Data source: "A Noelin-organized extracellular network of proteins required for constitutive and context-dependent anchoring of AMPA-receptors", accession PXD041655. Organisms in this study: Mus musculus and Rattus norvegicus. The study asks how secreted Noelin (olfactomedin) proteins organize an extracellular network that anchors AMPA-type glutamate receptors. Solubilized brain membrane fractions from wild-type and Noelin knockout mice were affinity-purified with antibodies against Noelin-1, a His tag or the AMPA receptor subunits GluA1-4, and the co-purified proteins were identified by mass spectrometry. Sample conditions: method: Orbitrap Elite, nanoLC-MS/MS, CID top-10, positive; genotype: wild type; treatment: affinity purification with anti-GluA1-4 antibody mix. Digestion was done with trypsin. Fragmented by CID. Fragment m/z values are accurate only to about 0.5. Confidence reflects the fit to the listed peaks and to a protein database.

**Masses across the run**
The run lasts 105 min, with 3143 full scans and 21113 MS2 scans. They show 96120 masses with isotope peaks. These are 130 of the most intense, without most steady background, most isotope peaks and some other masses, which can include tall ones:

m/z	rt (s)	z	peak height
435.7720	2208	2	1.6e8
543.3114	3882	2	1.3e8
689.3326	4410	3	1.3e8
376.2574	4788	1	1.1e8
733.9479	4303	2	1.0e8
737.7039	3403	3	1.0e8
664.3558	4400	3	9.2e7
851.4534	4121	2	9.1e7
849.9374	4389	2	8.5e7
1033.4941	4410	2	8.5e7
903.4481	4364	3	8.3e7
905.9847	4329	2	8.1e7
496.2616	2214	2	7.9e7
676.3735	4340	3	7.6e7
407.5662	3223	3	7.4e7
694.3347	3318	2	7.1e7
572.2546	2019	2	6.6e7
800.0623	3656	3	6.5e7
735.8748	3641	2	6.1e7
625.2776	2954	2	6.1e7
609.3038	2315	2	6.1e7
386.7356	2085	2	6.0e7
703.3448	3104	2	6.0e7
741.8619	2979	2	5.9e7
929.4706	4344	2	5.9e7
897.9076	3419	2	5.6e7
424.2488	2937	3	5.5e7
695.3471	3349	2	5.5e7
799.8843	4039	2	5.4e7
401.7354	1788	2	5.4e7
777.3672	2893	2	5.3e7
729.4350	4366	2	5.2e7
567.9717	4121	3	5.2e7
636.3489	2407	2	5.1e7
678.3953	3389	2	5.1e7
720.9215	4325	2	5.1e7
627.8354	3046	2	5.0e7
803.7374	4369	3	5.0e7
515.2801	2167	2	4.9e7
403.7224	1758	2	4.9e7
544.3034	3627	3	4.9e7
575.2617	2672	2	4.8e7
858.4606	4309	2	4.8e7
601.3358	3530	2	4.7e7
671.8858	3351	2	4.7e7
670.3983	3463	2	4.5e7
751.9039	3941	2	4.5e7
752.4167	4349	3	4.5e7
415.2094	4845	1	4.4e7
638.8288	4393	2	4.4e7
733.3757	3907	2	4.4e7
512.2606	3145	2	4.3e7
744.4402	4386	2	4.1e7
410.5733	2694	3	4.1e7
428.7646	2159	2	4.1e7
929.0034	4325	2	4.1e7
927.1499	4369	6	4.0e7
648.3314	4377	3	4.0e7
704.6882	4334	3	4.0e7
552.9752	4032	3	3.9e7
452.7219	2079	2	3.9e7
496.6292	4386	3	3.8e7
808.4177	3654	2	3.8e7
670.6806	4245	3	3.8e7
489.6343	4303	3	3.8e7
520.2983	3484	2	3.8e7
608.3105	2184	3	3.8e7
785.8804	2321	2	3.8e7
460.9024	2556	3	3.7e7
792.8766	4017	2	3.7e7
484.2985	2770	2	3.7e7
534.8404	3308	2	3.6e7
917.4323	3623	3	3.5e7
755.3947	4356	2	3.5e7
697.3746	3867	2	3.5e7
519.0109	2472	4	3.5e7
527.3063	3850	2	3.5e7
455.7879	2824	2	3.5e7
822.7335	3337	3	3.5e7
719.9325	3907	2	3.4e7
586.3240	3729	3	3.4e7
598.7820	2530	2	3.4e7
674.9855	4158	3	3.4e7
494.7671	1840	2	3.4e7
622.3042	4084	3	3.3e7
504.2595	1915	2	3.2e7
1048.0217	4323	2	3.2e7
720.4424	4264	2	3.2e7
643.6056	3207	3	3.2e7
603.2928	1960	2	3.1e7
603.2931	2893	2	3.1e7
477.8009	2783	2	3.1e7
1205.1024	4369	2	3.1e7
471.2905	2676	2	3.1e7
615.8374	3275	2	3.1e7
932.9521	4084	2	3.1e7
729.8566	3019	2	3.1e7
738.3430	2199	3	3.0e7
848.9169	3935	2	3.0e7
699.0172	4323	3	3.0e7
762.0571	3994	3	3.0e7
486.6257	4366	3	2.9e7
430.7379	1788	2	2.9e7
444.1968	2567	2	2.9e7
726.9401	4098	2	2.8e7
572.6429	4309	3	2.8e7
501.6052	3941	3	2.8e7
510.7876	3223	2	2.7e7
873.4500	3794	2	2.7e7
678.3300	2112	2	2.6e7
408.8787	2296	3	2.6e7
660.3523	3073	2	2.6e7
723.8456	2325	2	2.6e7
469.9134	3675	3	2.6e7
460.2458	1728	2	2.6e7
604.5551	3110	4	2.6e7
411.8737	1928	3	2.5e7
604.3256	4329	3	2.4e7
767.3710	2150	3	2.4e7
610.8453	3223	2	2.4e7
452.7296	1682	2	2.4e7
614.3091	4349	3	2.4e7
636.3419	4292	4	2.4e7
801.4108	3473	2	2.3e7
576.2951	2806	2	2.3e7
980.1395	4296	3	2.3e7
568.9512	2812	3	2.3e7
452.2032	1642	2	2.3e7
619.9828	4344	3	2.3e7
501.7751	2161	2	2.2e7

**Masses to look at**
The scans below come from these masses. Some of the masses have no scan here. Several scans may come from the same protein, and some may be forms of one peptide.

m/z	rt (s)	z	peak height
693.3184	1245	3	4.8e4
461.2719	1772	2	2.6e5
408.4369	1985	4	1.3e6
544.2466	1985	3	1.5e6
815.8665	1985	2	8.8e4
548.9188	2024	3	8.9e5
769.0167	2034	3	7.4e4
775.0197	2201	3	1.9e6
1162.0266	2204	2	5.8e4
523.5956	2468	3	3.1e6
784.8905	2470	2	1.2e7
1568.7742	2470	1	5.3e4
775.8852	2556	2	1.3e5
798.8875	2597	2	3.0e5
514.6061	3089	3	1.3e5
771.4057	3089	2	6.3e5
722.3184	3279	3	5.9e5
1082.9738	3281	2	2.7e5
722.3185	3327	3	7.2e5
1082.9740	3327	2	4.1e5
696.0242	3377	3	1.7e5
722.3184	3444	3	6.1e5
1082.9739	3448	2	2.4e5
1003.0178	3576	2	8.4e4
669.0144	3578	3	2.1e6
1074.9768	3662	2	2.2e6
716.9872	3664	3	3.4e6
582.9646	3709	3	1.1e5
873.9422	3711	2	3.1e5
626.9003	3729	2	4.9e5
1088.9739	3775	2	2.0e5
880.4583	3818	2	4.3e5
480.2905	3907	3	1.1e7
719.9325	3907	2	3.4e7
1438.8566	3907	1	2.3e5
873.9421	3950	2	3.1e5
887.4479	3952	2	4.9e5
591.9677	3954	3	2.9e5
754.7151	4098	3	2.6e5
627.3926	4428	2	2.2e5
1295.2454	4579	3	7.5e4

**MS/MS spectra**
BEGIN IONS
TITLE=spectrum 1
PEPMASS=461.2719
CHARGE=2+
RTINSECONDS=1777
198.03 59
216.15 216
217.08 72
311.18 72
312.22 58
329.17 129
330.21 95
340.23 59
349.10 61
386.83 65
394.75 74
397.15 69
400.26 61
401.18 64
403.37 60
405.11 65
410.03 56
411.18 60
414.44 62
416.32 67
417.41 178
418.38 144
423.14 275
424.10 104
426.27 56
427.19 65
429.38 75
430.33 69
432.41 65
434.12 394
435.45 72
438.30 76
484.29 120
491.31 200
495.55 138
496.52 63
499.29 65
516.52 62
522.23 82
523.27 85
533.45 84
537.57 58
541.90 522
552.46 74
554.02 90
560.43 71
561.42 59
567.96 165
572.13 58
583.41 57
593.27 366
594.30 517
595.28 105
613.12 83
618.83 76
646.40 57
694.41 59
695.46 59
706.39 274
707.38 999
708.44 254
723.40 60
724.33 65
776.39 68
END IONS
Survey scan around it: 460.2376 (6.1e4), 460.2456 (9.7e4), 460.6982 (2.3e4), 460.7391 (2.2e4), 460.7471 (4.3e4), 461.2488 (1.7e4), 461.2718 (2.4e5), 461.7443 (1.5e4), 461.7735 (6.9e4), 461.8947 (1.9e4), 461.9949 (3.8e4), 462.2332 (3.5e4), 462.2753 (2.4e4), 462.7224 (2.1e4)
Possible sequences:
  SKIAVFEK: 0.99
Source protein: Glutamate receptor 1 (Gria1, P23818)
What each peak is: 198.03 b2-H2O, 216.15 b2, 311.18 b3-H2O, 329.17 b3, 400.26 b4, 423.14 y3, 424.10 y3 13C, 499.29 b5, 522.23 y4, 593.27 y5, 646.40 b6, 706.39 y6

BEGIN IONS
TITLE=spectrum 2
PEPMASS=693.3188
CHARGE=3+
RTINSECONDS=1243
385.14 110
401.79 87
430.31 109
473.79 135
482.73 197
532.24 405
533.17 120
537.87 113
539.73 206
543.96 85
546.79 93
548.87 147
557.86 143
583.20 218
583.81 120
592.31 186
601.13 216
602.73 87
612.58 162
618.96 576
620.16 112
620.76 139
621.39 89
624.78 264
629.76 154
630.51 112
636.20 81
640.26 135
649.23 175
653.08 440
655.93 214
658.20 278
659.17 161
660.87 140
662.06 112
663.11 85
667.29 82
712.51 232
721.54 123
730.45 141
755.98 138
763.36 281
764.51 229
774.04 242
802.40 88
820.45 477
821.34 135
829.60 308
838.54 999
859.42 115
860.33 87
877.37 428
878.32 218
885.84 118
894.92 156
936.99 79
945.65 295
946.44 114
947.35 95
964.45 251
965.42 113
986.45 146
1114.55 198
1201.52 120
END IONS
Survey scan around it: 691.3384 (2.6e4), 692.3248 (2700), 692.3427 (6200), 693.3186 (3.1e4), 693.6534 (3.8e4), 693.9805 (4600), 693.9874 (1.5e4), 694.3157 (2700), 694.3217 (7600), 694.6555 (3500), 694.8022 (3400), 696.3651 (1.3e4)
Possible sequences:
  TSTLPRN(+0.98)SGAGASGGSGSGENGR: 0.75
  TSTLPR(+0.98)NSGAGASGGSGSGENGR: 0.15
The peaks do not settle the modification site.
Source protein: Glutamate receptor 1 (Gria1, P23818)
What each peak is, taking the likeliest candidate: 482.73 y11 2+, 532.24 y5, 533.17 y5 13C, 546.79 y13 2+, 557.86 b12 2+, 629.76 b14 2+, 730.45 b17 2+, 763.36 y8, 774.04 b18 2+, 802.40 b19 2+ or y9-H2O, 820.45 y9, 821.34 y9 13C, 829.60 y19-H2O 2+, 838.54 y19 2+, 877.37 y10, 878.32 y10 13C, 894.92 y20 2+, 945.65 y21 2+, 964.45 y11, 965.42 y11 13C, 986.45 b10, 1114.55 b12, 1201.52 b13

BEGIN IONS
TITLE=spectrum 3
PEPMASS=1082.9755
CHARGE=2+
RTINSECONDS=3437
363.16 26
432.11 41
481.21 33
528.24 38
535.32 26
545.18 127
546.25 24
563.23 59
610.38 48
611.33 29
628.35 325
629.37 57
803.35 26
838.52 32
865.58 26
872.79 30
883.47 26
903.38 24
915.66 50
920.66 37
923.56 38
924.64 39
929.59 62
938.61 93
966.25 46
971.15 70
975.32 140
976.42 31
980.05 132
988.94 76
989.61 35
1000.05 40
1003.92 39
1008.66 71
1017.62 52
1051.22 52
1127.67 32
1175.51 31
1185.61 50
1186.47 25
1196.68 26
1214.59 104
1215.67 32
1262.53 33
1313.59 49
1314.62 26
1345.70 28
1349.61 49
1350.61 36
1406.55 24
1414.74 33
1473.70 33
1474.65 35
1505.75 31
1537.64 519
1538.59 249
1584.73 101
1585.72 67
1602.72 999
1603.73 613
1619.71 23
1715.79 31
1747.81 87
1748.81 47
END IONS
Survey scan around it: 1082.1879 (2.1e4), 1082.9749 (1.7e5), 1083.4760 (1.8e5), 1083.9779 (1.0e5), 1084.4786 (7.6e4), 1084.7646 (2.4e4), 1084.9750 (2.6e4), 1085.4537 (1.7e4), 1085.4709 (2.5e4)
Possible sequences:
  SM(+15.99)QSIPC(+57.02)MSHSSGMPLGATGL: 0.99
Source protein: Glutamate receptor 1 (Gria1, P23818)
What each peak is: 363.16 b3, 432.11 b4-H2O, 535.32 a5, 545.18 b5-H2O, 563.23 b5, 610.38 y7-H2O, 628.35 y7, 629.37 y7 13C, 803.35 b7-NH3, 903.38 y10, 938.61 b18 2+, 980.05 b19-H2O 2+, 1127.67 y12, 1175.51 b10, 1196.68 y13-H2O, 1214.59 y13, 1215.67 y13 13C, 1262.53 b11, 1345.70 y14, 1349.61 b12, 1350.61 b12 13C, 1406.55 b13, 1505.75 y15, 1537.64 b14, 1538.59 b14 13C, 1584.73 y16-H2O, 1585.72 y16-H2O 13C, 1602.72 y16, 1603.73 y16 13C, 1715.79 y17, 1747.81 b16, 1748.81 b16 13C

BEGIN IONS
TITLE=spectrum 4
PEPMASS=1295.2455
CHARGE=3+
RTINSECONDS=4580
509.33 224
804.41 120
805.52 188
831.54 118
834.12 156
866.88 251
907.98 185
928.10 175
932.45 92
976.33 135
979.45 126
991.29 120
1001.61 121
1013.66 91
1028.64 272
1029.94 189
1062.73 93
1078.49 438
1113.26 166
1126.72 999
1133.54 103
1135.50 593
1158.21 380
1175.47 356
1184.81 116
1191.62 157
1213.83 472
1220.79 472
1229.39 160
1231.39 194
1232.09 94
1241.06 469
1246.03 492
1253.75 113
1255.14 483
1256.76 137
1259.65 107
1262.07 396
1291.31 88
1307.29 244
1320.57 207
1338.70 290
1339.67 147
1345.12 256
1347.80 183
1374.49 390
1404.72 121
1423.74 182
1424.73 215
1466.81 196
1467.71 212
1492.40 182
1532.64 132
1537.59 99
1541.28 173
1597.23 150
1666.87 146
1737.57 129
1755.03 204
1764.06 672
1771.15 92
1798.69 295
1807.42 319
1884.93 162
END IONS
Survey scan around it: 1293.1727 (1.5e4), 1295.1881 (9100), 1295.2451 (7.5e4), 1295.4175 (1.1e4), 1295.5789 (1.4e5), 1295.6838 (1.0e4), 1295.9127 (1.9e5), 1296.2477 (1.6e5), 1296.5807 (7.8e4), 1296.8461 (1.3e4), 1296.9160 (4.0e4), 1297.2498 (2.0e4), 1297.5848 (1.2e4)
Possible sequences:
  DQTTSDQSNEFGIFNSLWFSLGAFMQQGC(+57.02)DISPR: 0.90
Source protein: Glutamate receptor 1 (Gria1, P23818)
What each peak is: 804.41 y7, 834.12 y15 2+, 932.45 y8, 1191.62 y10, 1231.39 y21 2+, 1307.29 y23-H2O 2+, 1320.57 y11-H2O, 1338.70 y11, 1339.67 y11 13C, 1423.74 b13, 1466.81 y13, 1467.71 b26-H2O 2+, 1666.87 y15, 1884.93 y33 2+ or b17

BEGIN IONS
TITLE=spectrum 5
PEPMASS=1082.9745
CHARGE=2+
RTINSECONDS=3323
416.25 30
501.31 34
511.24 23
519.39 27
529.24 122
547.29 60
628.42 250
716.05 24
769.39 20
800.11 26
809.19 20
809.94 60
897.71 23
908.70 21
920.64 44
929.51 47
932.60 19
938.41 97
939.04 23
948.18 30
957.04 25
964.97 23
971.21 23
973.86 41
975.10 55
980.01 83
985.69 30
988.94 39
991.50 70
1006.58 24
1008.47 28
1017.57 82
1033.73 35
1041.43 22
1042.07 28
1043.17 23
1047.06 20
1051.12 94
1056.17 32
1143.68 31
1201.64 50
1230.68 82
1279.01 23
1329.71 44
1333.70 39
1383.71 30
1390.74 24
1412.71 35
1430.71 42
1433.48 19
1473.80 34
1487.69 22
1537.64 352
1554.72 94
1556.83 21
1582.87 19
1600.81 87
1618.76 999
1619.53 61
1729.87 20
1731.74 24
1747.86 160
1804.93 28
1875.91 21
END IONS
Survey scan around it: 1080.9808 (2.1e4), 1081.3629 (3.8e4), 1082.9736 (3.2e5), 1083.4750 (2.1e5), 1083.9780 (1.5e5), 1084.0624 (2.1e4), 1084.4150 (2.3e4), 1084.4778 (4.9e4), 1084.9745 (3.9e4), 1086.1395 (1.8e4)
Same precursor as scan 3, but 2 min earlier. A modification may sit on another residue here, which would move the fragments between the two sites. Shared peaks include that scan's b14, b16, b18 2+ and y7.
Possible sequences:
  SMQSIPC(+57.02)MSHSSGM(+15.99)PLGATGL: 0.99
Source protein: Glutamate receptor 1 (Gria1, P23818)
What each peak is: 416.25 b4-H2O, 519.39 a5, 529.24 b5-H2O, 547.29 b5, 628.42 y7, 809.94 y16 2+, 938.41 b18 2+, 980.01 b19-H2O 2+, 1006.58 y11, 1017.57 b20 2+, 1143.68 y12, 1230.68 y13, 1333.70 b12, 1390.74 b13, 1537.64 b14, 1600.81 y16-H2O, 1618.76 y16, 1729.87 b16-H2O, 1731.74 y17, 1747.86 b16, 1804.93 b17, 1875.91 b18

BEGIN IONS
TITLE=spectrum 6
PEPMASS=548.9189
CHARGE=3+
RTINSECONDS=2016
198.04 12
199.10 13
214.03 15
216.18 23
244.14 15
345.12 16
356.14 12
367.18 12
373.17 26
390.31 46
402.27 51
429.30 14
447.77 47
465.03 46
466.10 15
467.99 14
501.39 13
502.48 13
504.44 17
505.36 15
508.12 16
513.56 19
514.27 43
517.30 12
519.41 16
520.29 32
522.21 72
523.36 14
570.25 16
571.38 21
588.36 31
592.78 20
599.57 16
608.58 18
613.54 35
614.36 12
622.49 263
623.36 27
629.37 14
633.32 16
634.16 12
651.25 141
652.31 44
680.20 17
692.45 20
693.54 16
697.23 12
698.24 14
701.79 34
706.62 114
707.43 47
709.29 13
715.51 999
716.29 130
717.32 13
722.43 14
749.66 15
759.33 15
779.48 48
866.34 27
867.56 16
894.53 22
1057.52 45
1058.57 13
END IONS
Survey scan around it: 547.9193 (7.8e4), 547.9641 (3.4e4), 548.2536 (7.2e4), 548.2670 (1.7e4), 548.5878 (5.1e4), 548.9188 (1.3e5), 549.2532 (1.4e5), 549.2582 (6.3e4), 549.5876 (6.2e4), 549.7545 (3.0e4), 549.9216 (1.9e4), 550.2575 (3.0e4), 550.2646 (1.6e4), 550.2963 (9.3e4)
Possible sequences:
  SKWWYDKGEC(+71.04)GSK: 0.70
  something unlisted: 0.30
Source protein: Glutamate receptor 1 (Gria1, P23818), if the peptide is right
What each peak is: 390.31 y7 2+, 402.27 b3, 447.77 y8 2+, 571.38 b4-NH3, 588.36 b4, 622.49 y10 2+, 651.25 y6, 652.31 y6 13C, 706.62 b11 2+ or y11-H2O 2+, 715.51 y11 2+, 866.34 b6, 894.53 y8, 1057.52 y9, 1058.57 y9 13C

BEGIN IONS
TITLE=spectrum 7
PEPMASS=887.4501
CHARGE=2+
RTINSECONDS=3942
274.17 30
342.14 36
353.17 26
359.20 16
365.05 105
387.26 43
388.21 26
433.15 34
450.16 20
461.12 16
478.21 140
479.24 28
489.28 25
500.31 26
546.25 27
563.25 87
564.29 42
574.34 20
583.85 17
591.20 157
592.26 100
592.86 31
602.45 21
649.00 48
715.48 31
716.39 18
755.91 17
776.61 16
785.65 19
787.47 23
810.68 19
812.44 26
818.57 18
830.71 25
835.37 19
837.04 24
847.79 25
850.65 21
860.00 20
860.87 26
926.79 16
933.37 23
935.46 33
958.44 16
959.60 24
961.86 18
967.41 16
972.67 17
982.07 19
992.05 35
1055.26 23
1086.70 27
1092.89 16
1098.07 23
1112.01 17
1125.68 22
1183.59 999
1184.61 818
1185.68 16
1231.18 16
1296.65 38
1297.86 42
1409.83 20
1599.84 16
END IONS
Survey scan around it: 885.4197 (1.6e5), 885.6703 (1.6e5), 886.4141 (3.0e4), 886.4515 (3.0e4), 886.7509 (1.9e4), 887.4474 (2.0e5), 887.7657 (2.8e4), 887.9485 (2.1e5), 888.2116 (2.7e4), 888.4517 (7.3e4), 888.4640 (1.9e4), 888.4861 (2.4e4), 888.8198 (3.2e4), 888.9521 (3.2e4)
Possible sequences:
  GFC(+57.02)LIPQQS(+27.99)INEAIR: 0.90
Source protein: Glutamate receptor 1 (Gria1, P23818)
What each peak is: 342.14 y3-NH3, 359.20 y3, 365.05 b3, 450.16 a4, 478.21 b4, 479.24 b4 13C, 563.25 a5, 591.20 b5, 602.45 y5, 649.00 y11 2+, 715.48 y6, 716.39 y6 13C, 812.44 y7-H2O, 1086.70 y9, 1183.59 y10, 1184.61 y10 13C, 1296.65 y11, 1409.83 y12, 1599.84 b14

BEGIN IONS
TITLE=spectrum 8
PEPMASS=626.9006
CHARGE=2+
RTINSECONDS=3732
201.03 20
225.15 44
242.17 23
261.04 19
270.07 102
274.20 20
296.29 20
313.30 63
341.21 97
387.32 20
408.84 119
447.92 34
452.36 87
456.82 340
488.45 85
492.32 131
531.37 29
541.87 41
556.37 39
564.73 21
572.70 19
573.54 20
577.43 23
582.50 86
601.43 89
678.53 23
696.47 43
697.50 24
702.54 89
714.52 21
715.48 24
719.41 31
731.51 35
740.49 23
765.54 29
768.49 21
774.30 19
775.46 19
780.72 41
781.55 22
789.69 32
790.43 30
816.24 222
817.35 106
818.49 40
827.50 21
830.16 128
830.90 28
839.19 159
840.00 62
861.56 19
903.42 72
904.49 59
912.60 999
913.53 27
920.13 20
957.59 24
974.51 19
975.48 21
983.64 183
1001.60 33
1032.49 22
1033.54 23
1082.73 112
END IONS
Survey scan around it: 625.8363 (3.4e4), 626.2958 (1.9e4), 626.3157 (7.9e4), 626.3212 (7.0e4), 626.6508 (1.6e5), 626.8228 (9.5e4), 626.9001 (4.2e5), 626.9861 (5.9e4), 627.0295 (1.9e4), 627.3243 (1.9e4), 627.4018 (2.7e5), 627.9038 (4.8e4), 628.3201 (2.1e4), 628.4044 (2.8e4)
Possible sequences:
  VAVAPLTITLVR: 0.99
Source protein: Glutamate receptor 1 (Gria1, P23818)
What each peak is: 242.17 a3, 270.07 b3, 274.20 y2, 313.30 a4, 341.21 b4, 387.32 y3, 456.82 y8 2+, 488.45 y4, 492.32 y9 2+, 541.87 y10 2+, 577.43 y11 2+, 601.43 y5, 702.54 y6, 765.54 b8, 912.60 y8, 913.53 y8 13C, 983.64 y9, 1082.73 y10

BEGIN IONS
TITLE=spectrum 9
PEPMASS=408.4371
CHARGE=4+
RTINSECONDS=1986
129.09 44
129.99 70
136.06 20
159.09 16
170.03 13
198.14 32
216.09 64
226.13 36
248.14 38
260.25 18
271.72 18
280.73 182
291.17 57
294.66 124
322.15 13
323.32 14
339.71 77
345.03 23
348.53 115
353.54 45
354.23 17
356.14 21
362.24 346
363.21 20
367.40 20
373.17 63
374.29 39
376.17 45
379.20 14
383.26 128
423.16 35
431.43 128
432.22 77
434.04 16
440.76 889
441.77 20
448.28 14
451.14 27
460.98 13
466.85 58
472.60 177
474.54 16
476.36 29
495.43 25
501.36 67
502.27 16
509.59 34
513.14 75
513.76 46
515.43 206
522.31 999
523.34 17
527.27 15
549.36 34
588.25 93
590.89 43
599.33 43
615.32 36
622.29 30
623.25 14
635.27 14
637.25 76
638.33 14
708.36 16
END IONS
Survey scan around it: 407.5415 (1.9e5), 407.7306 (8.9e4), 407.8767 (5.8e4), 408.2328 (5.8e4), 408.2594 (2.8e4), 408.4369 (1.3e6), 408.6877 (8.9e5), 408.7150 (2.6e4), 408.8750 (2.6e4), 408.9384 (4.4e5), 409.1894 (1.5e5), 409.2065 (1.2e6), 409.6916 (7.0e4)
Possible sequences:
  SKWWYDKGEC(+57.02)GSK: 0.99
Source protein: Glutamate receptor 1 (Gria1, P23818)
What each peak is: 129.09 y1-H2O, 198.14 b2-H2O, 291.17 y3, 294.66 b4 2+, 348.53 y9 3+, 383.26 y7 2+, 440.76 y8 2+, 451.14 y4, 472.60 y11 3+, 515.43 y12 3+, 522.31 y9 2+, 588.25 b4, 590.89 b9 2+, 615.32 y10 2+, 637.25 y6, 638.33 y6 13C

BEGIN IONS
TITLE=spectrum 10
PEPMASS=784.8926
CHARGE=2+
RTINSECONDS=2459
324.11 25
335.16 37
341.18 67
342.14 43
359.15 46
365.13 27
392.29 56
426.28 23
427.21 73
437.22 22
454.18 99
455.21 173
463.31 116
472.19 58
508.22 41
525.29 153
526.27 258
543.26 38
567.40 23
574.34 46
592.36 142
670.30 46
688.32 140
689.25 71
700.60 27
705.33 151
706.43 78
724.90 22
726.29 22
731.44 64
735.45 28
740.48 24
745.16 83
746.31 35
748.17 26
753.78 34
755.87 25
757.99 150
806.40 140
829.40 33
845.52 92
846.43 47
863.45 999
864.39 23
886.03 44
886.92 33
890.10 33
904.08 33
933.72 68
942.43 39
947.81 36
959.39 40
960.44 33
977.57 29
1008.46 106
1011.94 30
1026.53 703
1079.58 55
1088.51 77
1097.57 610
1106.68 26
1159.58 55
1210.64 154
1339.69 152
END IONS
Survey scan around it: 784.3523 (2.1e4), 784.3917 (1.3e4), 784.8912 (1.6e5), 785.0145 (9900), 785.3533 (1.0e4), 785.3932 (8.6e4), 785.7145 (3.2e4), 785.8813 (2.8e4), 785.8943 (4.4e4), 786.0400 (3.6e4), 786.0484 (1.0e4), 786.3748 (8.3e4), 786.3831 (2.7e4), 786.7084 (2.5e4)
Possible sequences:
  QTEIAYGTLEAGSTK: 0.99
Source protein: Glutamate receptor 1 (Gria1, P23818)
What each peak is: 335.16 y3, 341.18 b3-H2O, 359.15 b3, 392.29 y4, 454.18 b4-H2O, 455.21 b4-NH3, 463.31 y5, 472.19 b4, 525.29 b5-H2O, 526.27 b5-NH3, 543.26 b5, 574.34 y6-H2O, 592.36 y6, 688.32 b6-H2O or y7-NH3, 705.33 y7, 806.40 y8, 845.52 y9-H2O, 863.45 y9, 864.39 b8, 977.57 b9, 1008.46 y10-H2O, 1026.53 y10, 1079.58 y11-H2O, 1088.51 b10-H2O, 1097.57 y11, 1106.68 b10, 1159.58 b11-H2O, 1210.64 y12, 1339.69 y13

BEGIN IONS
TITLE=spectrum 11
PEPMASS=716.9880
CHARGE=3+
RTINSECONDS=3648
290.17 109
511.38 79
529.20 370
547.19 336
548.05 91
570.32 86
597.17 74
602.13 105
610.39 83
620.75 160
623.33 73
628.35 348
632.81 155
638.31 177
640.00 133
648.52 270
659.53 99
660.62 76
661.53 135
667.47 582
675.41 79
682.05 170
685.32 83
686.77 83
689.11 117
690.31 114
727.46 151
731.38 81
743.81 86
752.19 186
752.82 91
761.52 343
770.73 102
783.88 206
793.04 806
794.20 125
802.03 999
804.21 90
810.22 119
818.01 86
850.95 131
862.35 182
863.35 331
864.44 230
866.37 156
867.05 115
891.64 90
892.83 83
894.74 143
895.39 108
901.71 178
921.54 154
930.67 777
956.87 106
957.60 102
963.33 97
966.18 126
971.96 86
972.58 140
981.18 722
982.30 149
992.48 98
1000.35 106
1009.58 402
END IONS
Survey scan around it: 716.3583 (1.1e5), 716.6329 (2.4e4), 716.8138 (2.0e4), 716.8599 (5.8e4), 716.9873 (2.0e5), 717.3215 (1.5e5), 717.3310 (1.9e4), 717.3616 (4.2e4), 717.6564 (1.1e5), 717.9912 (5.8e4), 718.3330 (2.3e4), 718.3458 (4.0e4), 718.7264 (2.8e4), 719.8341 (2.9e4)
Compared with scan 5, the neutral mass is about 15.99 Da lighter. The peaks in common include that scan's b5 and y7. Moved by the same mass, divided by the ion's charge: scan 5's b18 2+ to 930.67, b20 2+ to 1009.58, y16 2+ to 802.03.
Possible sequences:
  SMQSIPC(+57.02)MSHSSGMPLGATGL: 0.99
Source protein: Glutamate receptor 1 (Gria1, P23818)
What each peak is: 290.17 y3, 529.20 b5-H2O, 547.19 b5, 548.05 b5 13C, 610.39 y7-H2O, 628.35 y7, 667.47 b12 2+, 761.52 b14 2+, 802.03 y16 2+, 804.21 b7, 810.22 b15 2+, 866.37 b16 2+, 930.67 b18 2+, 966.18 y19 2+, 981.18 b19 2+, 1009.58 b20 2+

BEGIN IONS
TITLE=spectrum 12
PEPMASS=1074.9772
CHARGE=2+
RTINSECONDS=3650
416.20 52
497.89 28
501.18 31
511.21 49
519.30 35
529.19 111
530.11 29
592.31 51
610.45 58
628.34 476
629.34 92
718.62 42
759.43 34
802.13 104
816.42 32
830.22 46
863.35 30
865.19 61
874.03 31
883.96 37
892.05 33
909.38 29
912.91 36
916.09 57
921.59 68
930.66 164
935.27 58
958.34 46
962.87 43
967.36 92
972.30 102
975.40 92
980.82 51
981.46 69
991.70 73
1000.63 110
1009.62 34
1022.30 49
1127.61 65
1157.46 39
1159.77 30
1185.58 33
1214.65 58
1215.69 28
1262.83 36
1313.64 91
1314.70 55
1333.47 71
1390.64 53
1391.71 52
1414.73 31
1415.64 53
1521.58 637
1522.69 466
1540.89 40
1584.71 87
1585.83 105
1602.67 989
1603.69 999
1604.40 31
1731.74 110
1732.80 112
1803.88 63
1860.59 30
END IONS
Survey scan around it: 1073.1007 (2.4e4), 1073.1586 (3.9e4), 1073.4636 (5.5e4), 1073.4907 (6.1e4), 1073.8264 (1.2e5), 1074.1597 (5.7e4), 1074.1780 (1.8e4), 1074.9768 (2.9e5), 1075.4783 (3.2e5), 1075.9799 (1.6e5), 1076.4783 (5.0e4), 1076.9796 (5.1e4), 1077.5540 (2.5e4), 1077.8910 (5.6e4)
Same neutral mass as scan 11, in a different charge state and at about the same time. The peaks in common include scan 11's b18 2+, y7 and y16 2+.
Possible sequences:
  SMQSIPC(+57.02)MSHSSGMPLGATGL: 0.99
Source protein: Glutamate receptor 1 (Gria1, P23818)
What each peak is: 416.20 b4-H2O, 519.30 a5, 529.19 b5-H2O, 628.34 y7, 629.34 y7 13C, 759.43 y8, 802.13 y16 2+, 816.42 y9, 930.66 b18 2+, 935.27 b8, 1000.63 b20-H2O 2+, 1022.30 b9, 1127.61 y12, 1214.65 y13, 1215.69 y13 13C, 1333.47 b12, 1390.64 b13, 1391.71 b13 13C, 1521.58 b14, 1522.69 b14 13C, 1584.71 y16-H2O, 1585.83 y16-H2O 13C, 1602.67 y16, 1603.69 y16 13C, 1731.74 b16, 1732.80 b16 13C

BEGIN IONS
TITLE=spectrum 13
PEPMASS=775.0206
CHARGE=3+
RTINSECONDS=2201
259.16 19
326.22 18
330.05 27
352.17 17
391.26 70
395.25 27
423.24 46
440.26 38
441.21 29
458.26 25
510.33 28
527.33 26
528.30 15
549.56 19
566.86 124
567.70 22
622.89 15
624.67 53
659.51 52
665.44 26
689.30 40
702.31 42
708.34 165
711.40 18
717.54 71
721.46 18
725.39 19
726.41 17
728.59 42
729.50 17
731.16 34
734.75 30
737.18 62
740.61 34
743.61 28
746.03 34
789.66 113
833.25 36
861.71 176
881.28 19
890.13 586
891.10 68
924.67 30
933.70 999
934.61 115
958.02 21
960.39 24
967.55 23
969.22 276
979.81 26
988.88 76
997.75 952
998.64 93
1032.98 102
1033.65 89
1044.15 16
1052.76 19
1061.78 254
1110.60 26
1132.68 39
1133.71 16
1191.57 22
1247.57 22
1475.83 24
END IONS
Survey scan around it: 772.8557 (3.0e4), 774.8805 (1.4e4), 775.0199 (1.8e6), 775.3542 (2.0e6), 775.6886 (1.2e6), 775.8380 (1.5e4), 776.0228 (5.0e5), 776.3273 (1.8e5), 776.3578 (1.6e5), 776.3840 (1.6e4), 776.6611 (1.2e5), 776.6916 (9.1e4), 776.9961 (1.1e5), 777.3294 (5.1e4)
Possible sequences:
  NSGAGASGGSGSGEN(+0.98)GRVVSQDFPK: 0.90
Source protein: Glutamate receptor 1 (Gria1, P23818)
What each peak is: 259.16 b3, 330.05 b4, 391.26 y3, 440.26 b6-H2O, 458.26 b6, 527.33 b7-H2O, 566.86 y10 2+, 708.34 y23 3+ or y13-H2O 2+, 717.54 y13 2+, 737.18 y24 3+, 789.66 y15 2+, 833.25 y16 2+, 861.71 y17 2+, 890.13 y18 2+, 933.70 y19 2+, 958.02 b22-H2O 2+, 969.22 y20 2+, 997.75 y21 2+, 1032.98 y22 2+, 1061.78 y23 2+, 1132.68 y10, 1133.71 y10 13C, 1191.57 b15, 1247.57 y11

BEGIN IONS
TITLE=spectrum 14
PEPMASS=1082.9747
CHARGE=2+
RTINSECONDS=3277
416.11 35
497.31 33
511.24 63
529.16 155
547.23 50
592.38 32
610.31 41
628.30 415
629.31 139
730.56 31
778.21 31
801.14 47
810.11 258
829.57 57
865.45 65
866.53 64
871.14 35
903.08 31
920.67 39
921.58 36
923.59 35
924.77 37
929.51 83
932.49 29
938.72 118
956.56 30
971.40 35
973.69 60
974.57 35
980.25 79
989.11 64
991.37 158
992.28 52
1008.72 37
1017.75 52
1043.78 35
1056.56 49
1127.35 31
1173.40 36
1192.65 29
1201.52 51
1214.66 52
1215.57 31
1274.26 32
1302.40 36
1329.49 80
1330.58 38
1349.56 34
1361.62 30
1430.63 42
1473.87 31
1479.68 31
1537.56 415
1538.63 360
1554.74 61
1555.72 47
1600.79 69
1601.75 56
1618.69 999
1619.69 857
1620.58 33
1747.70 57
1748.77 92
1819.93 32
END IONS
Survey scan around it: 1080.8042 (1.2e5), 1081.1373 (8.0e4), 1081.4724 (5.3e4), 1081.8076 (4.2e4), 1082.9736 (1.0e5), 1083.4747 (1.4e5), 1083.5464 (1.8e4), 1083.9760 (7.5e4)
Same precursor as scan 5. A modification may sit on another residue here, which would move the fragments between the two sites. The peaks in common include scan 5's b5, b14, b16, b18 2+, y7, y16 and y16 2+.
Possible sequences:
  SMQSIPC(+57.02)M(+15.99)SHSSGMPLGATGL: 0.99
Source protein: Glutamate receptor 1 (Gria1, P23818)
What each peak is: 416.11 b4-H2O, 529.16 b5-H2O, 547.23 b5, 610.31 y7-H2O, 628.30 y7, 629.31 y7 13C, 810.11 y16 2+, 929.51 b18-H2O 2+, 938.72 b18 2+, 1214.66 y13, 1215.57 y13 13C, 1349.56 b12, 1361.62 y14, 1537.56 b14, 1538.63 b14 13C, 1600.79 y16-H2O, 1601.75 y16-H2O 13C, 1618.69 y16, 1619.69 y16 13C, 1747.70 b16

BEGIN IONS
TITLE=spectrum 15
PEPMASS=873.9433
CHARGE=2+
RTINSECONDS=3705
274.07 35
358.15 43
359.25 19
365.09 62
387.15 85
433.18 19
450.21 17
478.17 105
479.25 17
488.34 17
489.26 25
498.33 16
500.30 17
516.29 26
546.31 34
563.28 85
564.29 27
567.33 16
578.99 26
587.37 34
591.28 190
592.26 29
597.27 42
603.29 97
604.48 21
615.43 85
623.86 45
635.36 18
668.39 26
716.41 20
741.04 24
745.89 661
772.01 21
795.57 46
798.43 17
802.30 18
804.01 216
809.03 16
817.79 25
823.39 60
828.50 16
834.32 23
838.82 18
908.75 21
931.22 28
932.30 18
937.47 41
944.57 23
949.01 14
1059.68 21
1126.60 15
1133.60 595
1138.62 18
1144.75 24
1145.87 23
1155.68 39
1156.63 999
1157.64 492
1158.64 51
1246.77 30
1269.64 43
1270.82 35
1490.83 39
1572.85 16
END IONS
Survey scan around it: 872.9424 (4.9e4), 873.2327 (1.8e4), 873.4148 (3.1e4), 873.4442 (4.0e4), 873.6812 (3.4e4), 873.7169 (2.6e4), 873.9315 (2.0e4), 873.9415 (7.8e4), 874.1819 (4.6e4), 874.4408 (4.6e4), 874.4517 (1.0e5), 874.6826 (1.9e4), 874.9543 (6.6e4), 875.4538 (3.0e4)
Against scan 7, the neutral mass is about 27.01 Da lighter. The peaks in common include scan 7's b3, b4, b5 and y3. Moved by the same mass: that scan's y10 to 1156.63, y11 to 1269.64.
Possible sequences:
  GFC(+57.02)LIPQQSIN(+0.98)EAIR: 0.95
Source protein: Glutamate receptor 1 (Gria1, P23818)
What each peak is: 359.25 y3, 365.09 b3, 478.17 b4, 479.25 b4 13C, 488.34 y4, 563.28 a5, 578.99 y10 2+, 591.28 b5, 592.26 b5 13C, 603.29 y5, 604.48 y5 13C, 716.41 y6, 772.01 y13 2+, 944.57 b8, 1144.75 b10, 1156.63 y10, 1157.64 y10 13C, 1269.64 y11, 1270.82 y11 13C

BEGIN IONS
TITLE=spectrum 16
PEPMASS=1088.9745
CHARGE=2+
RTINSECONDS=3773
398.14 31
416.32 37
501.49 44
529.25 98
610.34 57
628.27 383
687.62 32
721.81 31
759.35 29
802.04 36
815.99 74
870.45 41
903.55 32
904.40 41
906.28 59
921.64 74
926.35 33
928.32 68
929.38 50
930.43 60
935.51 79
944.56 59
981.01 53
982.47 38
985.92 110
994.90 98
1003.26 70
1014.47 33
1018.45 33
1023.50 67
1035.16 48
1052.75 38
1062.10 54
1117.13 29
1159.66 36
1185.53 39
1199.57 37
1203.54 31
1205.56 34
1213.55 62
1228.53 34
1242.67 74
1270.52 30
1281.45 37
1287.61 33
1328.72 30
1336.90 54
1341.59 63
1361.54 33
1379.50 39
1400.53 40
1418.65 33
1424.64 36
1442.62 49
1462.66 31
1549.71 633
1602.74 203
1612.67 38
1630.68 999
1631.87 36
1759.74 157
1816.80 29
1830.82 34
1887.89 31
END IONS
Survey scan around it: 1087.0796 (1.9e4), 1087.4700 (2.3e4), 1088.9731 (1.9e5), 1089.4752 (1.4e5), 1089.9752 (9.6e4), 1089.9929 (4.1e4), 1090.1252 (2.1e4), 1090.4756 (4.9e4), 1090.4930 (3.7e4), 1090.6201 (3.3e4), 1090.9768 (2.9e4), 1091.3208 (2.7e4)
Compared with scan 11, the neutral mass is about 27.99 Da heavier. The peaks in common include scan 11's y7. Shifted by that mass, divided by the ion's charge: that scan's b19 2+ to 994.90, y16 2+ to 815.99.
Possible sequences:
  SMQSIPC(+57.02)MSHS(+27.99)SGMPLGATGL: 0.50
  SMQSIPC(+57.02)MSHSS(+27.99)GMPLGATGL: 0.35
  something unlisted: 0.15
The peaks do not settle the modification site.
Source protein: Glutamate receptor 1 (Gria1, P23818)
What each peak is, taking the likeliest candidate: 416.32 b4-H2O, 529.25 b5-H2O, 610.34 y7-H2O, 628.27 y7, 759.35 y8, 815.99 y16 2+, 903.55 y10, 935.51 b8, 985.92 b19-H2O 2+, 994.90 b19 2+, 1018.45 y11, 1159.66 b10, 1242.67 y13, 1361.54 b12, 1400.53 b13-H2O, 1418.65 b13, 1549.71 b14, 1612.67 y16-H2O, 1630.68 y16, 1631.87 y16 13C, 1759.74 b16, 1816.80 b17, 1830.82 y18, 1887.89 b18

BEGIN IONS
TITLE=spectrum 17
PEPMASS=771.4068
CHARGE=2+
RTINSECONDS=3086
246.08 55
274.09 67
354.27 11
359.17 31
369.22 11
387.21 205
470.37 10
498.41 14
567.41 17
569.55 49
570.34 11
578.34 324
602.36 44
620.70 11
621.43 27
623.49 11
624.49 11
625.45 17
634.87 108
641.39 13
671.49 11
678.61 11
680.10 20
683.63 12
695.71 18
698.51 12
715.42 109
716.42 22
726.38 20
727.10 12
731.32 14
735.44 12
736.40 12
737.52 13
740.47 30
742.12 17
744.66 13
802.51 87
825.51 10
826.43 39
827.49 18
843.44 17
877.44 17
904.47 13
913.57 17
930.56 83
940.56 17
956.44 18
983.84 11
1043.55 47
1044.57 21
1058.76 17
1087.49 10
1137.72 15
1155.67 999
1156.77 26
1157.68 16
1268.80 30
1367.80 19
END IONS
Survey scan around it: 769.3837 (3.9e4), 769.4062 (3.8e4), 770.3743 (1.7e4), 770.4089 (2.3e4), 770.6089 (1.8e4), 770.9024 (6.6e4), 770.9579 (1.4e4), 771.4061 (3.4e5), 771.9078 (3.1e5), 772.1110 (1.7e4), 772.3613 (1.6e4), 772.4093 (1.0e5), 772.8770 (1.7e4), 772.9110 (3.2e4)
Possible sequences:
  C(+57.02)LIPQQSINEAIR: 0.99
Source protein: Glutamate receptor 1 (Gria1, P23818)
What each peak is: 246.08 a2, 274.09 b2, 387.21 b3, 569.55 y10-H2O 2+, 578.34 y10 2+, 602.36 y5, 634.87 y11 2+, 715.42 y6, 716.42 y6 13C, 740.47 b6, 802.51 y7, 930.56 y8, 1155.67 y10, 1156.77 y10 13C, 1268.80 y11

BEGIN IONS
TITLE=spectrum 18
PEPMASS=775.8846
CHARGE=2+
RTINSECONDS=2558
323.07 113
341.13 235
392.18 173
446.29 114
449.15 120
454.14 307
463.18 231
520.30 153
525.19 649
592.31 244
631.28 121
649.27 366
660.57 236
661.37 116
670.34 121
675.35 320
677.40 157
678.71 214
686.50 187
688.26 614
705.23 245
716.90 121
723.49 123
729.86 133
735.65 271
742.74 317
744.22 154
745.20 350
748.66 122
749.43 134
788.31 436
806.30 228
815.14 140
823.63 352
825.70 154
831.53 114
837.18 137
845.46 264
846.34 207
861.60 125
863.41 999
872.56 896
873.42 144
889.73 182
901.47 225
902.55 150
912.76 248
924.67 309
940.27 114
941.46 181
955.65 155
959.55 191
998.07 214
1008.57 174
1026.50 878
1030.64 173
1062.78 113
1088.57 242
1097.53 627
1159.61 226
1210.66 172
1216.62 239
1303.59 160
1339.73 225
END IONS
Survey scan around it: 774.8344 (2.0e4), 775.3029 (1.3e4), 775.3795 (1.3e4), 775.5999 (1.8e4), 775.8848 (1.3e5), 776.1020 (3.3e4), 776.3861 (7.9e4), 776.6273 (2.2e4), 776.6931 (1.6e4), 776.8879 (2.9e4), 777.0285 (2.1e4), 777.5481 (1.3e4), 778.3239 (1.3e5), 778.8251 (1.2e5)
Against scan 10, this peptide measures about 18.02 Da lighter. The peaks in common include scan 10's y5, y6, y7, y8, y9, y10, y11 and y12. Moved by the same mass: that scan's b3 to 341.13, b4 to 454.14, b5 to 525.19, b9 to 959.55, b10 to 1088.57.
Possible sequences:
  QTE(-18.01)IAYGTLEAGSTK: 0.60
  QT(-18.01)EIAYGTLEAGSTK: 0.25
The peaks do not settle the modification site.
Source protein: Glutamate receptor 1 (Gria1, P23818)
What each peak is, taking the likeliest candidate: 323.07 b3-H2O, 341.13 b3, 392.18 y4, 454.14 b4, 463.18 y5, 525.19 b5, 592.31 y6, 670.34 b6-H2O, 688.26 b6, 705.23 y7, 745.20 b7, 806.30 y8, 863.41 y9, 941.46 b9-H2O, 959.55 b9, 1026.50 y10, 1088.57 b10, 1097.53 y11, 1159.61 b11, 1210.66 y12, 1216.62 b12, 1303.59 b13

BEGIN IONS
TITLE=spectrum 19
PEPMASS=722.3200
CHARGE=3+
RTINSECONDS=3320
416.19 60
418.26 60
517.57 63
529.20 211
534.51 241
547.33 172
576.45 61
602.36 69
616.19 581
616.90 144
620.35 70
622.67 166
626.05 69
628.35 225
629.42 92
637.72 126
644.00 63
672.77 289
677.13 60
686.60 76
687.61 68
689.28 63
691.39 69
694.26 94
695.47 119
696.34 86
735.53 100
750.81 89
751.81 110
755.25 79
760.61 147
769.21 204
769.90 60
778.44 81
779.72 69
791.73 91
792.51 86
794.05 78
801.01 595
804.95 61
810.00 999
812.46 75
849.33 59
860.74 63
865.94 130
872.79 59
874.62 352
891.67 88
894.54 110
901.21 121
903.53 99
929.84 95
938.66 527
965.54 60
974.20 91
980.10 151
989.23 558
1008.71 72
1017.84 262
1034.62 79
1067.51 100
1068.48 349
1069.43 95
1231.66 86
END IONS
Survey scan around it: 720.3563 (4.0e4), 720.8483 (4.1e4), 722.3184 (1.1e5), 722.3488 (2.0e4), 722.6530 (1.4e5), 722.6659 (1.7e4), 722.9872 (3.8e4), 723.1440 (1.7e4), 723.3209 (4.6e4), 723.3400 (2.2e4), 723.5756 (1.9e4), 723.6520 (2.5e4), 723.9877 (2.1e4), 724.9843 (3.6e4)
The same neutral mass as scan 14, in a different charge state. A modification may sit on another residue here, which would move the fragments between the two sites. Shared peaks include scan 14's b5, b18 2+, y7 and y16 2+.
Possible sequences:
  SMQSIPC(+57.02)MSHSSGM(+15.99)PLGATGL: 0.50
  SMQSIPC(+57.02)M(+15.99)SHSSGMPLGATGL: 0.45
The peaks do not settle the modification site.
Source protein: Glutamate receptor 1 (Gria1, P23818)
What each peak is, taking the likeliest candidate: 416.19 b4-H2O, 418.26 y5, 529.20 b5-H2O, 547.33 b5, 616.19 y13 2+, 628.35 y7, 629.42 y7 13C, 769.21 b14 2+, 801.01 y16-H2O 2+, 810.00 y16 2+, 874.62 b16 2+, 938.66 b18 2+, 974.20 y19 2+, 980.10 b19-H2O 2+, 989.23 b19 2+, 1017.84 b20 2+

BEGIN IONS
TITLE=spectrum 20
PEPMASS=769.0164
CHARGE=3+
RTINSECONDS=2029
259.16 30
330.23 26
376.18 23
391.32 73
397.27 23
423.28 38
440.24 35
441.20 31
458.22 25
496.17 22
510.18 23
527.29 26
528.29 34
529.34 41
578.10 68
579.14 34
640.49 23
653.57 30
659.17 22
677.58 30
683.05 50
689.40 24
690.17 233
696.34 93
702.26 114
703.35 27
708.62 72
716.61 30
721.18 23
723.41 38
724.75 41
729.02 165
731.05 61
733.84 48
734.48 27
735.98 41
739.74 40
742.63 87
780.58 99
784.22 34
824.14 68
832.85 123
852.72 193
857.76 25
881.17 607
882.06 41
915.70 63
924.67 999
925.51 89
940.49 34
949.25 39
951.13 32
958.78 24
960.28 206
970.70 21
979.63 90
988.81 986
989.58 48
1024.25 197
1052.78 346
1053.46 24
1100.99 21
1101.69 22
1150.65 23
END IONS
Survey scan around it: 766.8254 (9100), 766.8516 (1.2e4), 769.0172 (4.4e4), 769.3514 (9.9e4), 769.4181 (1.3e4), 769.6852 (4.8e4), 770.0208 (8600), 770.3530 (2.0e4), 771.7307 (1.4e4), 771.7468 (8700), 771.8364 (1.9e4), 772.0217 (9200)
Compared with scan 13, the neutral mass is about 18.01 Da lighter. Shared peaks include that scan's b3, b4, b6 and y3. Shifted by that mass, divided by the ion's charge: that scan's y15 2+ to 780.58, y16 2+ to 824.14, y17 2+ to 852.72, y18 2+ to 881.17, y19 2+ to 924.67.
Possible sequences:
  NSGAGASGGSGSGEN(-17.03)GRVVSQDFPK: 0.50
  NSGAGASGGSGSGENGRVVSQ(-17.03)DFPK: 0.10
  something unlisted: 0.40
The peaks do not settle the modification site.
Source protein: Glutamate receptor 1 (Gria1, P23818), if the peptide is right
What each peak is, taking the likeliest candidate: 259.16 b3, 330.23 b4, 391.32 y3, 440.24 b6-H2O, 458.22 b6, 527.29 b7-H2O, 659.17 b9, 696.34 y23-H2O 3+ or y23-NH3 3+, 702.26 y23 3+, 780.58 y15 2+, 824.14 y16 2+, 852.72 y17 2+, 881.17 y18 2+, 924.67 y19 2+, 960.28 y20 2+, 979.63 y21-H2O 2+, 988.81 y21 2+, 1024.25 y22 2+, 1052.78 y23 2+

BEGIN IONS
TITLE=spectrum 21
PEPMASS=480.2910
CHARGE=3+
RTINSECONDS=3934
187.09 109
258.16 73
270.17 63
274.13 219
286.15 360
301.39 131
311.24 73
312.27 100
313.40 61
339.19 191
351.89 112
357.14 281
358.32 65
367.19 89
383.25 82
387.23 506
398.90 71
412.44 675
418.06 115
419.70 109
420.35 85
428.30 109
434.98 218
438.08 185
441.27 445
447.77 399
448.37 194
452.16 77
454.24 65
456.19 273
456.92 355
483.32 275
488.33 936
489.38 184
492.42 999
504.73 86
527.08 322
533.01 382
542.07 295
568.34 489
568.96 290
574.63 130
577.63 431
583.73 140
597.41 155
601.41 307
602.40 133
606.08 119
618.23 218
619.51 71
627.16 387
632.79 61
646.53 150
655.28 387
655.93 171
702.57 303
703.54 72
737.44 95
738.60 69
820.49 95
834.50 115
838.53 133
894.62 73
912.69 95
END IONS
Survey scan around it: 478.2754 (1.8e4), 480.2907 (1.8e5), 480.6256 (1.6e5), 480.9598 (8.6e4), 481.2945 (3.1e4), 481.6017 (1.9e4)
Against scan 8, the neutral mass is about 186.06 Da heavier. Shared peaks include scan 8's y4, y5, y6, y8, y8 2+, y9 2+, y10 2+ and y11 2+. Shifted by that mass: scan 8's b3 to 456.19 (b5 here).
Possible sequences:
  ADVAVAPLTITLVR: 0.99
Source protein: Glutamate receptor 1 (Gria1, P23818)
What each peak is: 187.09 b2, 258.16 a3, 274.13 y2, 286.15 b3, 301.39 y5 2+, 339.19 b4-H2O, 351.89 y6 2+, 357.14 b4, 358.32 b4 13C, 387.23 y3, 419.70 b9 2+, 456.19 b5, 456.92 y8 2+, 483.32 y9-H2O 2+, 488.33 y4, 489.38 y4 13C, 492.42 y9 2+, 527.08 b11 2+, 542.07 y10 2+, 577.63 y11 2+, 601.41 y5, 602.40 y5 13C, 627.16 y12 2+, 632.79 b13 2+, 702.57 y6, 703.54 y6 13C, 737.44 b8, 838.53 b9, 894.62 y8-H2O, 912.69 y8

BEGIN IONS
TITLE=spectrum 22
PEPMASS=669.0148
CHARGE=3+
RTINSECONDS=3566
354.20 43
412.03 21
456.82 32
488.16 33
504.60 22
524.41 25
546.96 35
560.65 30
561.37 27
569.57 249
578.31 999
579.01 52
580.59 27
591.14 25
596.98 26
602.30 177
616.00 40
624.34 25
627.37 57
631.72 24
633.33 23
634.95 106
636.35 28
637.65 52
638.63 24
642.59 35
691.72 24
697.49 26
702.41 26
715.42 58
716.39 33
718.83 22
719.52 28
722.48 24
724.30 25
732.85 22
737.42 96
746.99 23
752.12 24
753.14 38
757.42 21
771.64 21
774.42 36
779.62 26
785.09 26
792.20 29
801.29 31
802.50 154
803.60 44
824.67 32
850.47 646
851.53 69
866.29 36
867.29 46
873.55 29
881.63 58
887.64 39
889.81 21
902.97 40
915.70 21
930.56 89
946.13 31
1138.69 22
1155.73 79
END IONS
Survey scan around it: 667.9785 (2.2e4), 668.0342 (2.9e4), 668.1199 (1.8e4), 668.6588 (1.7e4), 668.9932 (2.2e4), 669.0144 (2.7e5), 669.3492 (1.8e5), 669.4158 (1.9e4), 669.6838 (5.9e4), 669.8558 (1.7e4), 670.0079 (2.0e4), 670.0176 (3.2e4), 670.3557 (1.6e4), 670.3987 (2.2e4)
Against scan 17, the neutral mass is about 463.22 Da heavier. The peaks in common include that scan's y6, y7, y8, y10, y10 2+ and y11 2+. Shifted by that mass: scan 17's b2 to 737.42 (b6 here), b3 to 850.47 (b7 here).
Possible sequences:
  MKGFC(+57.02)LIPQQSINEAIR: 0.99
Source protein: Glutamate receptor 1 (Gria1, P23818)
What each peak is: 569.57 y10-H2O 2+, 578.31 y10 2+, 602.30 y5 or b10 2+, 624.34 b5, 634.95 y11 2+, 697.49 y6-H2O, 702.41 b12 2+, 715.42 y6, 716.39 y6 13C, 737.42 b6, 802.50 y7, 803.60 y7 13C, 850.47 b7, 851.53 b7 13C, 873.55 y15 2+, 930.56 y8, 1155.73 y10

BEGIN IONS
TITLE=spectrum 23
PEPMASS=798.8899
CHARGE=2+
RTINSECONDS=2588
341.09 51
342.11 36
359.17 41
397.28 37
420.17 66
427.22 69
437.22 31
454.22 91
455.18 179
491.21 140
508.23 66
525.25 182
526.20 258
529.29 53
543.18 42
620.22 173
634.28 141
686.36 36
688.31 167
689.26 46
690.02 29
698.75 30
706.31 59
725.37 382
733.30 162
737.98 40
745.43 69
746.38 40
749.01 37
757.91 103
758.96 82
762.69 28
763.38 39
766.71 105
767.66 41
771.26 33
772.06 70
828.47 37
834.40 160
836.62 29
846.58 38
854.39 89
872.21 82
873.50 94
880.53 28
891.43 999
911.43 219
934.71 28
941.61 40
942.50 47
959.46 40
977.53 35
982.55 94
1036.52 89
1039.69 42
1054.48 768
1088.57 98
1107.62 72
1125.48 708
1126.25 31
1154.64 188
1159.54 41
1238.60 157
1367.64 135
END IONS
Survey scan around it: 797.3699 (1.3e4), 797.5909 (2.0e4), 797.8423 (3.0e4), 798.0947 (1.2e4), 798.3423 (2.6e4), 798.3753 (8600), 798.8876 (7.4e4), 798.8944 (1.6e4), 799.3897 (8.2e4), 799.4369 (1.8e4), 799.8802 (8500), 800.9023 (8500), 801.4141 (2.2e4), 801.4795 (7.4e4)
Against scan 10, this peptide measures about 27.99 Da heavier. Recurring here: scan 10's b3, b5 and b9. Moved by the same mass: that scan's y4 to 420.17, y5 to 491.21, y6 to 620.22, y7 to 733.30, y8 to 834.40.
Possible sequences:
  QTEIAYGTLEAGS(+27.99)TK: 0.55
  QTEIAYGTLEAGST(+27.99)K: 0.35
The peaks do not settle the modification site.
Source protein: Glutamate receptor 1 (Gria1, P23818)
What each peak is, taking the likeliest candidate: 341.09 b3-H2O, 359.17 b3, 420.17 y4, 454.22 b4-H2O, 455.18 b4-NH3, 491.21 y5, 525.25 b5-H2O, 526.20 b5-NH3, 543.18 b5, 620.22 y6, 688.31 b6-H2O, 706.31 b6, 733.30 y7, 745.43 b7-H2O, 763.38 b7, 834.40 y8, 873.50 y9-H2O, 891.43 y9, 959.46 b9-H2O, 977.53 b9, 1036.52 y10-H2O, 1054.48 y10, 1088.57 b10-H2O, 1107.62 y11-H2O, 1125.48 y11, 1159.54 b11-H2O, 1238.60 y12, 1367.64 y13

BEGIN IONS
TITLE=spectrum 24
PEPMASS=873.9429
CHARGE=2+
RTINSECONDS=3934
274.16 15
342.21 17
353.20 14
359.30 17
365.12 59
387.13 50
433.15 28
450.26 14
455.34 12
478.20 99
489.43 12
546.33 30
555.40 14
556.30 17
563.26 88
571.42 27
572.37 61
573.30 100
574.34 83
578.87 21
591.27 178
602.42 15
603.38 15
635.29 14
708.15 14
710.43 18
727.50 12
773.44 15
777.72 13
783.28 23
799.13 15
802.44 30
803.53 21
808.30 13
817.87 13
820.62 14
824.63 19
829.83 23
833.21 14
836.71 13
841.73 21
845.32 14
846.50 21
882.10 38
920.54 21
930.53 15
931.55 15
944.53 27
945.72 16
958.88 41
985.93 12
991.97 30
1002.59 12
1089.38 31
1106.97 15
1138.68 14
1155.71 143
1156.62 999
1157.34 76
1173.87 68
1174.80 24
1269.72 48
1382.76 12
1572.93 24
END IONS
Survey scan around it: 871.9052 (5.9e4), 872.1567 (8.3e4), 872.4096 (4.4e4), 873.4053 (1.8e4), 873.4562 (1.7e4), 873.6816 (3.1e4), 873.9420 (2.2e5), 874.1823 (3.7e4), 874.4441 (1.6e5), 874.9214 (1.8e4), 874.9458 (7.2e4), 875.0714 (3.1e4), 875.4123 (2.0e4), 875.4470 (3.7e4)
The same precursor as scan 15, but 4 min later. Recurring here: scan 15's b4, b5, b8, y3, y5, y10, y10 2+ and y11.
Possible sequences:
  GFC(+57.02)LIPQQSIN(+0.98)EAIR: 0.80
  GFC(+57.02)LIPQ(+0.98)QSINEAIR: 0.10
The peaks do not settle the modification site.
Source protein: Glutamate receptor 1 (Gria1, P23818)
What each peak is, taking the likeliest candidate: 359.30 y3, 365.12 b3, 478.20 b4, 563.26 a5, 573.30 b5-H2O, 578.87 y10 2+, 591.27 b5, 603.38 y5, 944.53 b8, 945.72 b8 13C, 1156.62 y10, 1269.72 y11, 1572.93 b14

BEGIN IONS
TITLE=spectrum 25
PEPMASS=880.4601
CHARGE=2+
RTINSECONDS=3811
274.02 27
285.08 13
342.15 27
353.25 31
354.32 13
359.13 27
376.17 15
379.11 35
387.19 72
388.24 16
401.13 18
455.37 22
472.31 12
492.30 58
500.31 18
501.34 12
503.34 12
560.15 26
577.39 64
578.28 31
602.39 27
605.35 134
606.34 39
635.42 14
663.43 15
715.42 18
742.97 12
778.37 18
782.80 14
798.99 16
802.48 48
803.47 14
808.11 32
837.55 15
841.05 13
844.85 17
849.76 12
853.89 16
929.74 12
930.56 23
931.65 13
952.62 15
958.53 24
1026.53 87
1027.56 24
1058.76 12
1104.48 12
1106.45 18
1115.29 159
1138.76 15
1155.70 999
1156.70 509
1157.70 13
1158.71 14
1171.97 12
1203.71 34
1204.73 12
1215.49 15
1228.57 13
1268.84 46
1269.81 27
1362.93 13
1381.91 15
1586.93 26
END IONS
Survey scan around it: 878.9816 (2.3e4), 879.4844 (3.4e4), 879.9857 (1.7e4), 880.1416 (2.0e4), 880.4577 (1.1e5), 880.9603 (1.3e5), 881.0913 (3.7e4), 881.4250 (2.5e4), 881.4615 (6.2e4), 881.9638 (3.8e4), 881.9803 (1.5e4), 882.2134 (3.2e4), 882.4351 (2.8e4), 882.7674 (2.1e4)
Compared with scan 17, the neutral mass is about 218.11 Da heavier. The peaks in common include scan 17's y5, y6, y10 and y11. Moved by the same mass: scan 17's b2 to 492.30 (b4 here), b3 to 605.35 (b5 here), b6 to 958.53 (b8 here).
Possible sequences:
  GFC(+71.04)LIPQQSINEAIR: 0.70
  something unlisted: 0.30
Source protein: Glutamate receptor 1 (Gria1, P23818), if the peptide is right
What each peak is: 342.15 y3-NH3, 379.11 b3, 492.30 b4, 577.39 a5, 602.39 y5, 605.35 b5, 606.34 b5 13C, 715.42 y6, 958.53 b8, 1155.70 y10, 1156.70 y10 13C, 1268.84 y11, 1269.81 y11 13C

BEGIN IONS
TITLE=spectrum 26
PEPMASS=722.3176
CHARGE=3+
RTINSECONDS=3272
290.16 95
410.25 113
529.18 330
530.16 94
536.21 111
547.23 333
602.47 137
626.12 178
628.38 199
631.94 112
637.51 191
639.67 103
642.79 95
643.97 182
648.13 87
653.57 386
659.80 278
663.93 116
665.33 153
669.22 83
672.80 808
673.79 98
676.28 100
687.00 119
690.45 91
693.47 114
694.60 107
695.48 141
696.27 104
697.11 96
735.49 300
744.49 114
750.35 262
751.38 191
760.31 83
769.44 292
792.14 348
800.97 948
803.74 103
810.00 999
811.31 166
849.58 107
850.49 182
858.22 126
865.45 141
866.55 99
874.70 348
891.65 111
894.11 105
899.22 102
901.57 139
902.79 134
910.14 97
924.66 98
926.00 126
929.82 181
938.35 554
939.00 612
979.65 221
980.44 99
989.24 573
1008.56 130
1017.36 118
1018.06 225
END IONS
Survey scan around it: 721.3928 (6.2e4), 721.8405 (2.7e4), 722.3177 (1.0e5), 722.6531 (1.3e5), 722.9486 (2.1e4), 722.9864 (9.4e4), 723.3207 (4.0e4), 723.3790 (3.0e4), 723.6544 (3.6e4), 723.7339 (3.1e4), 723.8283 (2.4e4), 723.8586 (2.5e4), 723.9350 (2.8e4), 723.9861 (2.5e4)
The same neutral mass as scan 5, at another charge. Recurring here: that scan's b5, b18 2+, b20 2+, y7 and y16 2+.
Possible sequences:
  SMQSIPC(+57.02)MSHSSGM(+15.99)PLGATGL: 0.65
  SMQSIPC(+57.02)M(+15.99)SHSSGMPLGATGL: 0.30
The peaks do not settle the modification site.
Source protein: Glutamate receptor 1 (Gria1, P23818)
What each peak is, taking the likeliest candidate: 290.16 y3, 529.18 b5-H2O, 530.16 b5-H2O 13C, 547.23 b5, 628.38 y7, 769.44 b14 2+, 810.00 y16 2+, 874.70 b16 2+, 910.14 y18 2+, 938.35 b18 2+, 989.24 b19 2+, 1017.36 b20 2+

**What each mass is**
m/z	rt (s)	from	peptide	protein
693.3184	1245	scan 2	TSTLPRN(+0.98)SGAGASGGSGSGENGR (site uncertain)	Gria1
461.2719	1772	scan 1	SKIAVFEK	Gria1
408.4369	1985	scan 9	SKWWYDKGEC(+57.02)GSK	Gria1
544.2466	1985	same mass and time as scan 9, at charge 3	SKWWYDKGEC(+57.02)GSK	Gria1
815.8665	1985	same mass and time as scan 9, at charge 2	SKWWYDKGEC(+57.02)GSK	Gria1
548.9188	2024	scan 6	SKWWYDKGEC(+71.04)GSK (uncertain)	Gria1, if the peptide is right
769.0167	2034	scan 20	NSGAGASGGSGSGEN(-17.03)GRVVSQDFPK (uncertain)	Gria1, if the peptide is right
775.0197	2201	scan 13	NSGAGASGGSGSGEN(+0.98)GRVVSQDFPK	Gria1
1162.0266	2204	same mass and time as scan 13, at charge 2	NSGAGASGGSGSGEN(+0.98)GRVVSQDFPK	Gria1
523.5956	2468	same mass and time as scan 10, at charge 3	QTEIAYGTLEAGSTK	Gria1
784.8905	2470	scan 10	QTEIAYGTLEAGSTK	Gria1
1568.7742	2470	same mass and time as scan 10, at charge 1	QTEIAYGTLEAGSTK	Gria1
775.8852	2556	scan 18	QTE(-18.01)IAYGTLEAGSTK (site uncertain)	Gria1
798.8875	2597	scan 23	QTEIAYGTLEAGS(+27.99)TK (site uncertain)	Gria1
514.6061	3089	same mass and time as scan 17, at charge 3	C(+57.02)LIPQQSINEAIR	Gria1
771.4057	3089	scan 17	C(+57.02)LIPQQSINEAIR	Gria1
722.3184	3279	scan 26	SMQSIPC(+57.02)MSHSSGM(+15.99)PLGATGL (site uncertain)	Gria1
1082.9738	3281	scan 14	SMQSIPC(+57.02)M(+15.99)SHSSGMPLGATGL	Gria1
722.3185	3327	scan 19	SMQSIPC(+57.02)MSHSSGM(+15.99)PLGATGL (site uncertain)	Gria1
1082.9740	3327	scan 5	SMQSIPC(+57.02)MSHSSGM(+15.99)PLGATGL	Gria1
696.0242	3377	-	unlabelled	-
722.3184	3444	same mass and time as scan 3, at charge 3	SM(+15.99)QSIPC(+57.02)MSHSSGMPLGATGL	Gria1
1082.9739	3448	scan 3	SM(+15.99)QSIPC(+57.02)MSHSSGMPLGATGL	Gria1
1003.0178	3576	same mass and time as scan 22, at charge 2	MKGFC(+57.02)LIPQQSINEAIR	Gria1
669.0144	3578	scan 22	MKGFC(+57.02)LIPQQSINEAIR	Gria1
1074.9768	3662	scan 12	SMQSIPC(+57.02)MSHSSGMPLGATGL	Gria1
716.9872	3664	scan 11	SMQSIPC(+57.02)MSHSSGMPLGATGL	Gria1
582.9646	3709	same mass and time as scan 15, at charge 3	GFC(+57.02)LIPQQSIN(+0.98)EAIR	Gria1
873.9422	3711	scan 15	GFC(+57.02)LIPQQSIN(+0.98)EAIR	Gria1
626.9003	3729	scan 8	VAVAPLTITLVR	Gria1
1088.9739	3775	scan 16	SMQSIPC(+57.02)MSHS(+27.99)SGMPLGATGL (site uncertain)	Gria1
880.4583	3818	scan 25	GFC(+71.04)LIPQQSINEAIR (uncertain)	Gria1, if the peptide is right
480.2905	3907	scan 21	ADVAVAPLTITLVR	Gria1
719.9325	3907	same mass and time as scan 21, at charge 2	ADVAVAPLTITLVR	Gria1
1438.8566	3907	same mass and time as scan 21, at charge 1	ADVAVAPLTITLVR	Gria1
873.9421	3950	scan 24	GFC(+57.02)LIPQQSIN(+0.98)EAIR (site uncertain)	Gria1
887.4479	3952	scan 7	GFC(+57.02)LIPQQS(+27.99)INEAIR	Gria1
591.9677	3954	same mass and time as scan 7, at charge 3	GFC(+57.02)LIPQQS(+27.99)INEAIR	Gria1
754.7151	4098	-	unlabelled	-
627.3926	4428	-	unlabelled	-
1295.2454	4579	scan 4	DQTTSDQSNEFGIFNSLWFSLGAFMQQGC(+57.02)DISPR	Gria1

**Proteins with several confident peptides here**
- Scans 1, 2, 3, 4, 5, 7, 8, 9, 10, 11, 12, 13, 14, 15, 16, 17, 18, 19, 21, 22, 23, 24 and 26: 12 peptides of Glutamate receptor 1 (Gria1, P23818). These scans cover residues 486-499, 575-608, 656-670, 676-683, 778-790 and 839-907 of its 907 residues. Scans 6, 20 and 25 may belong here too.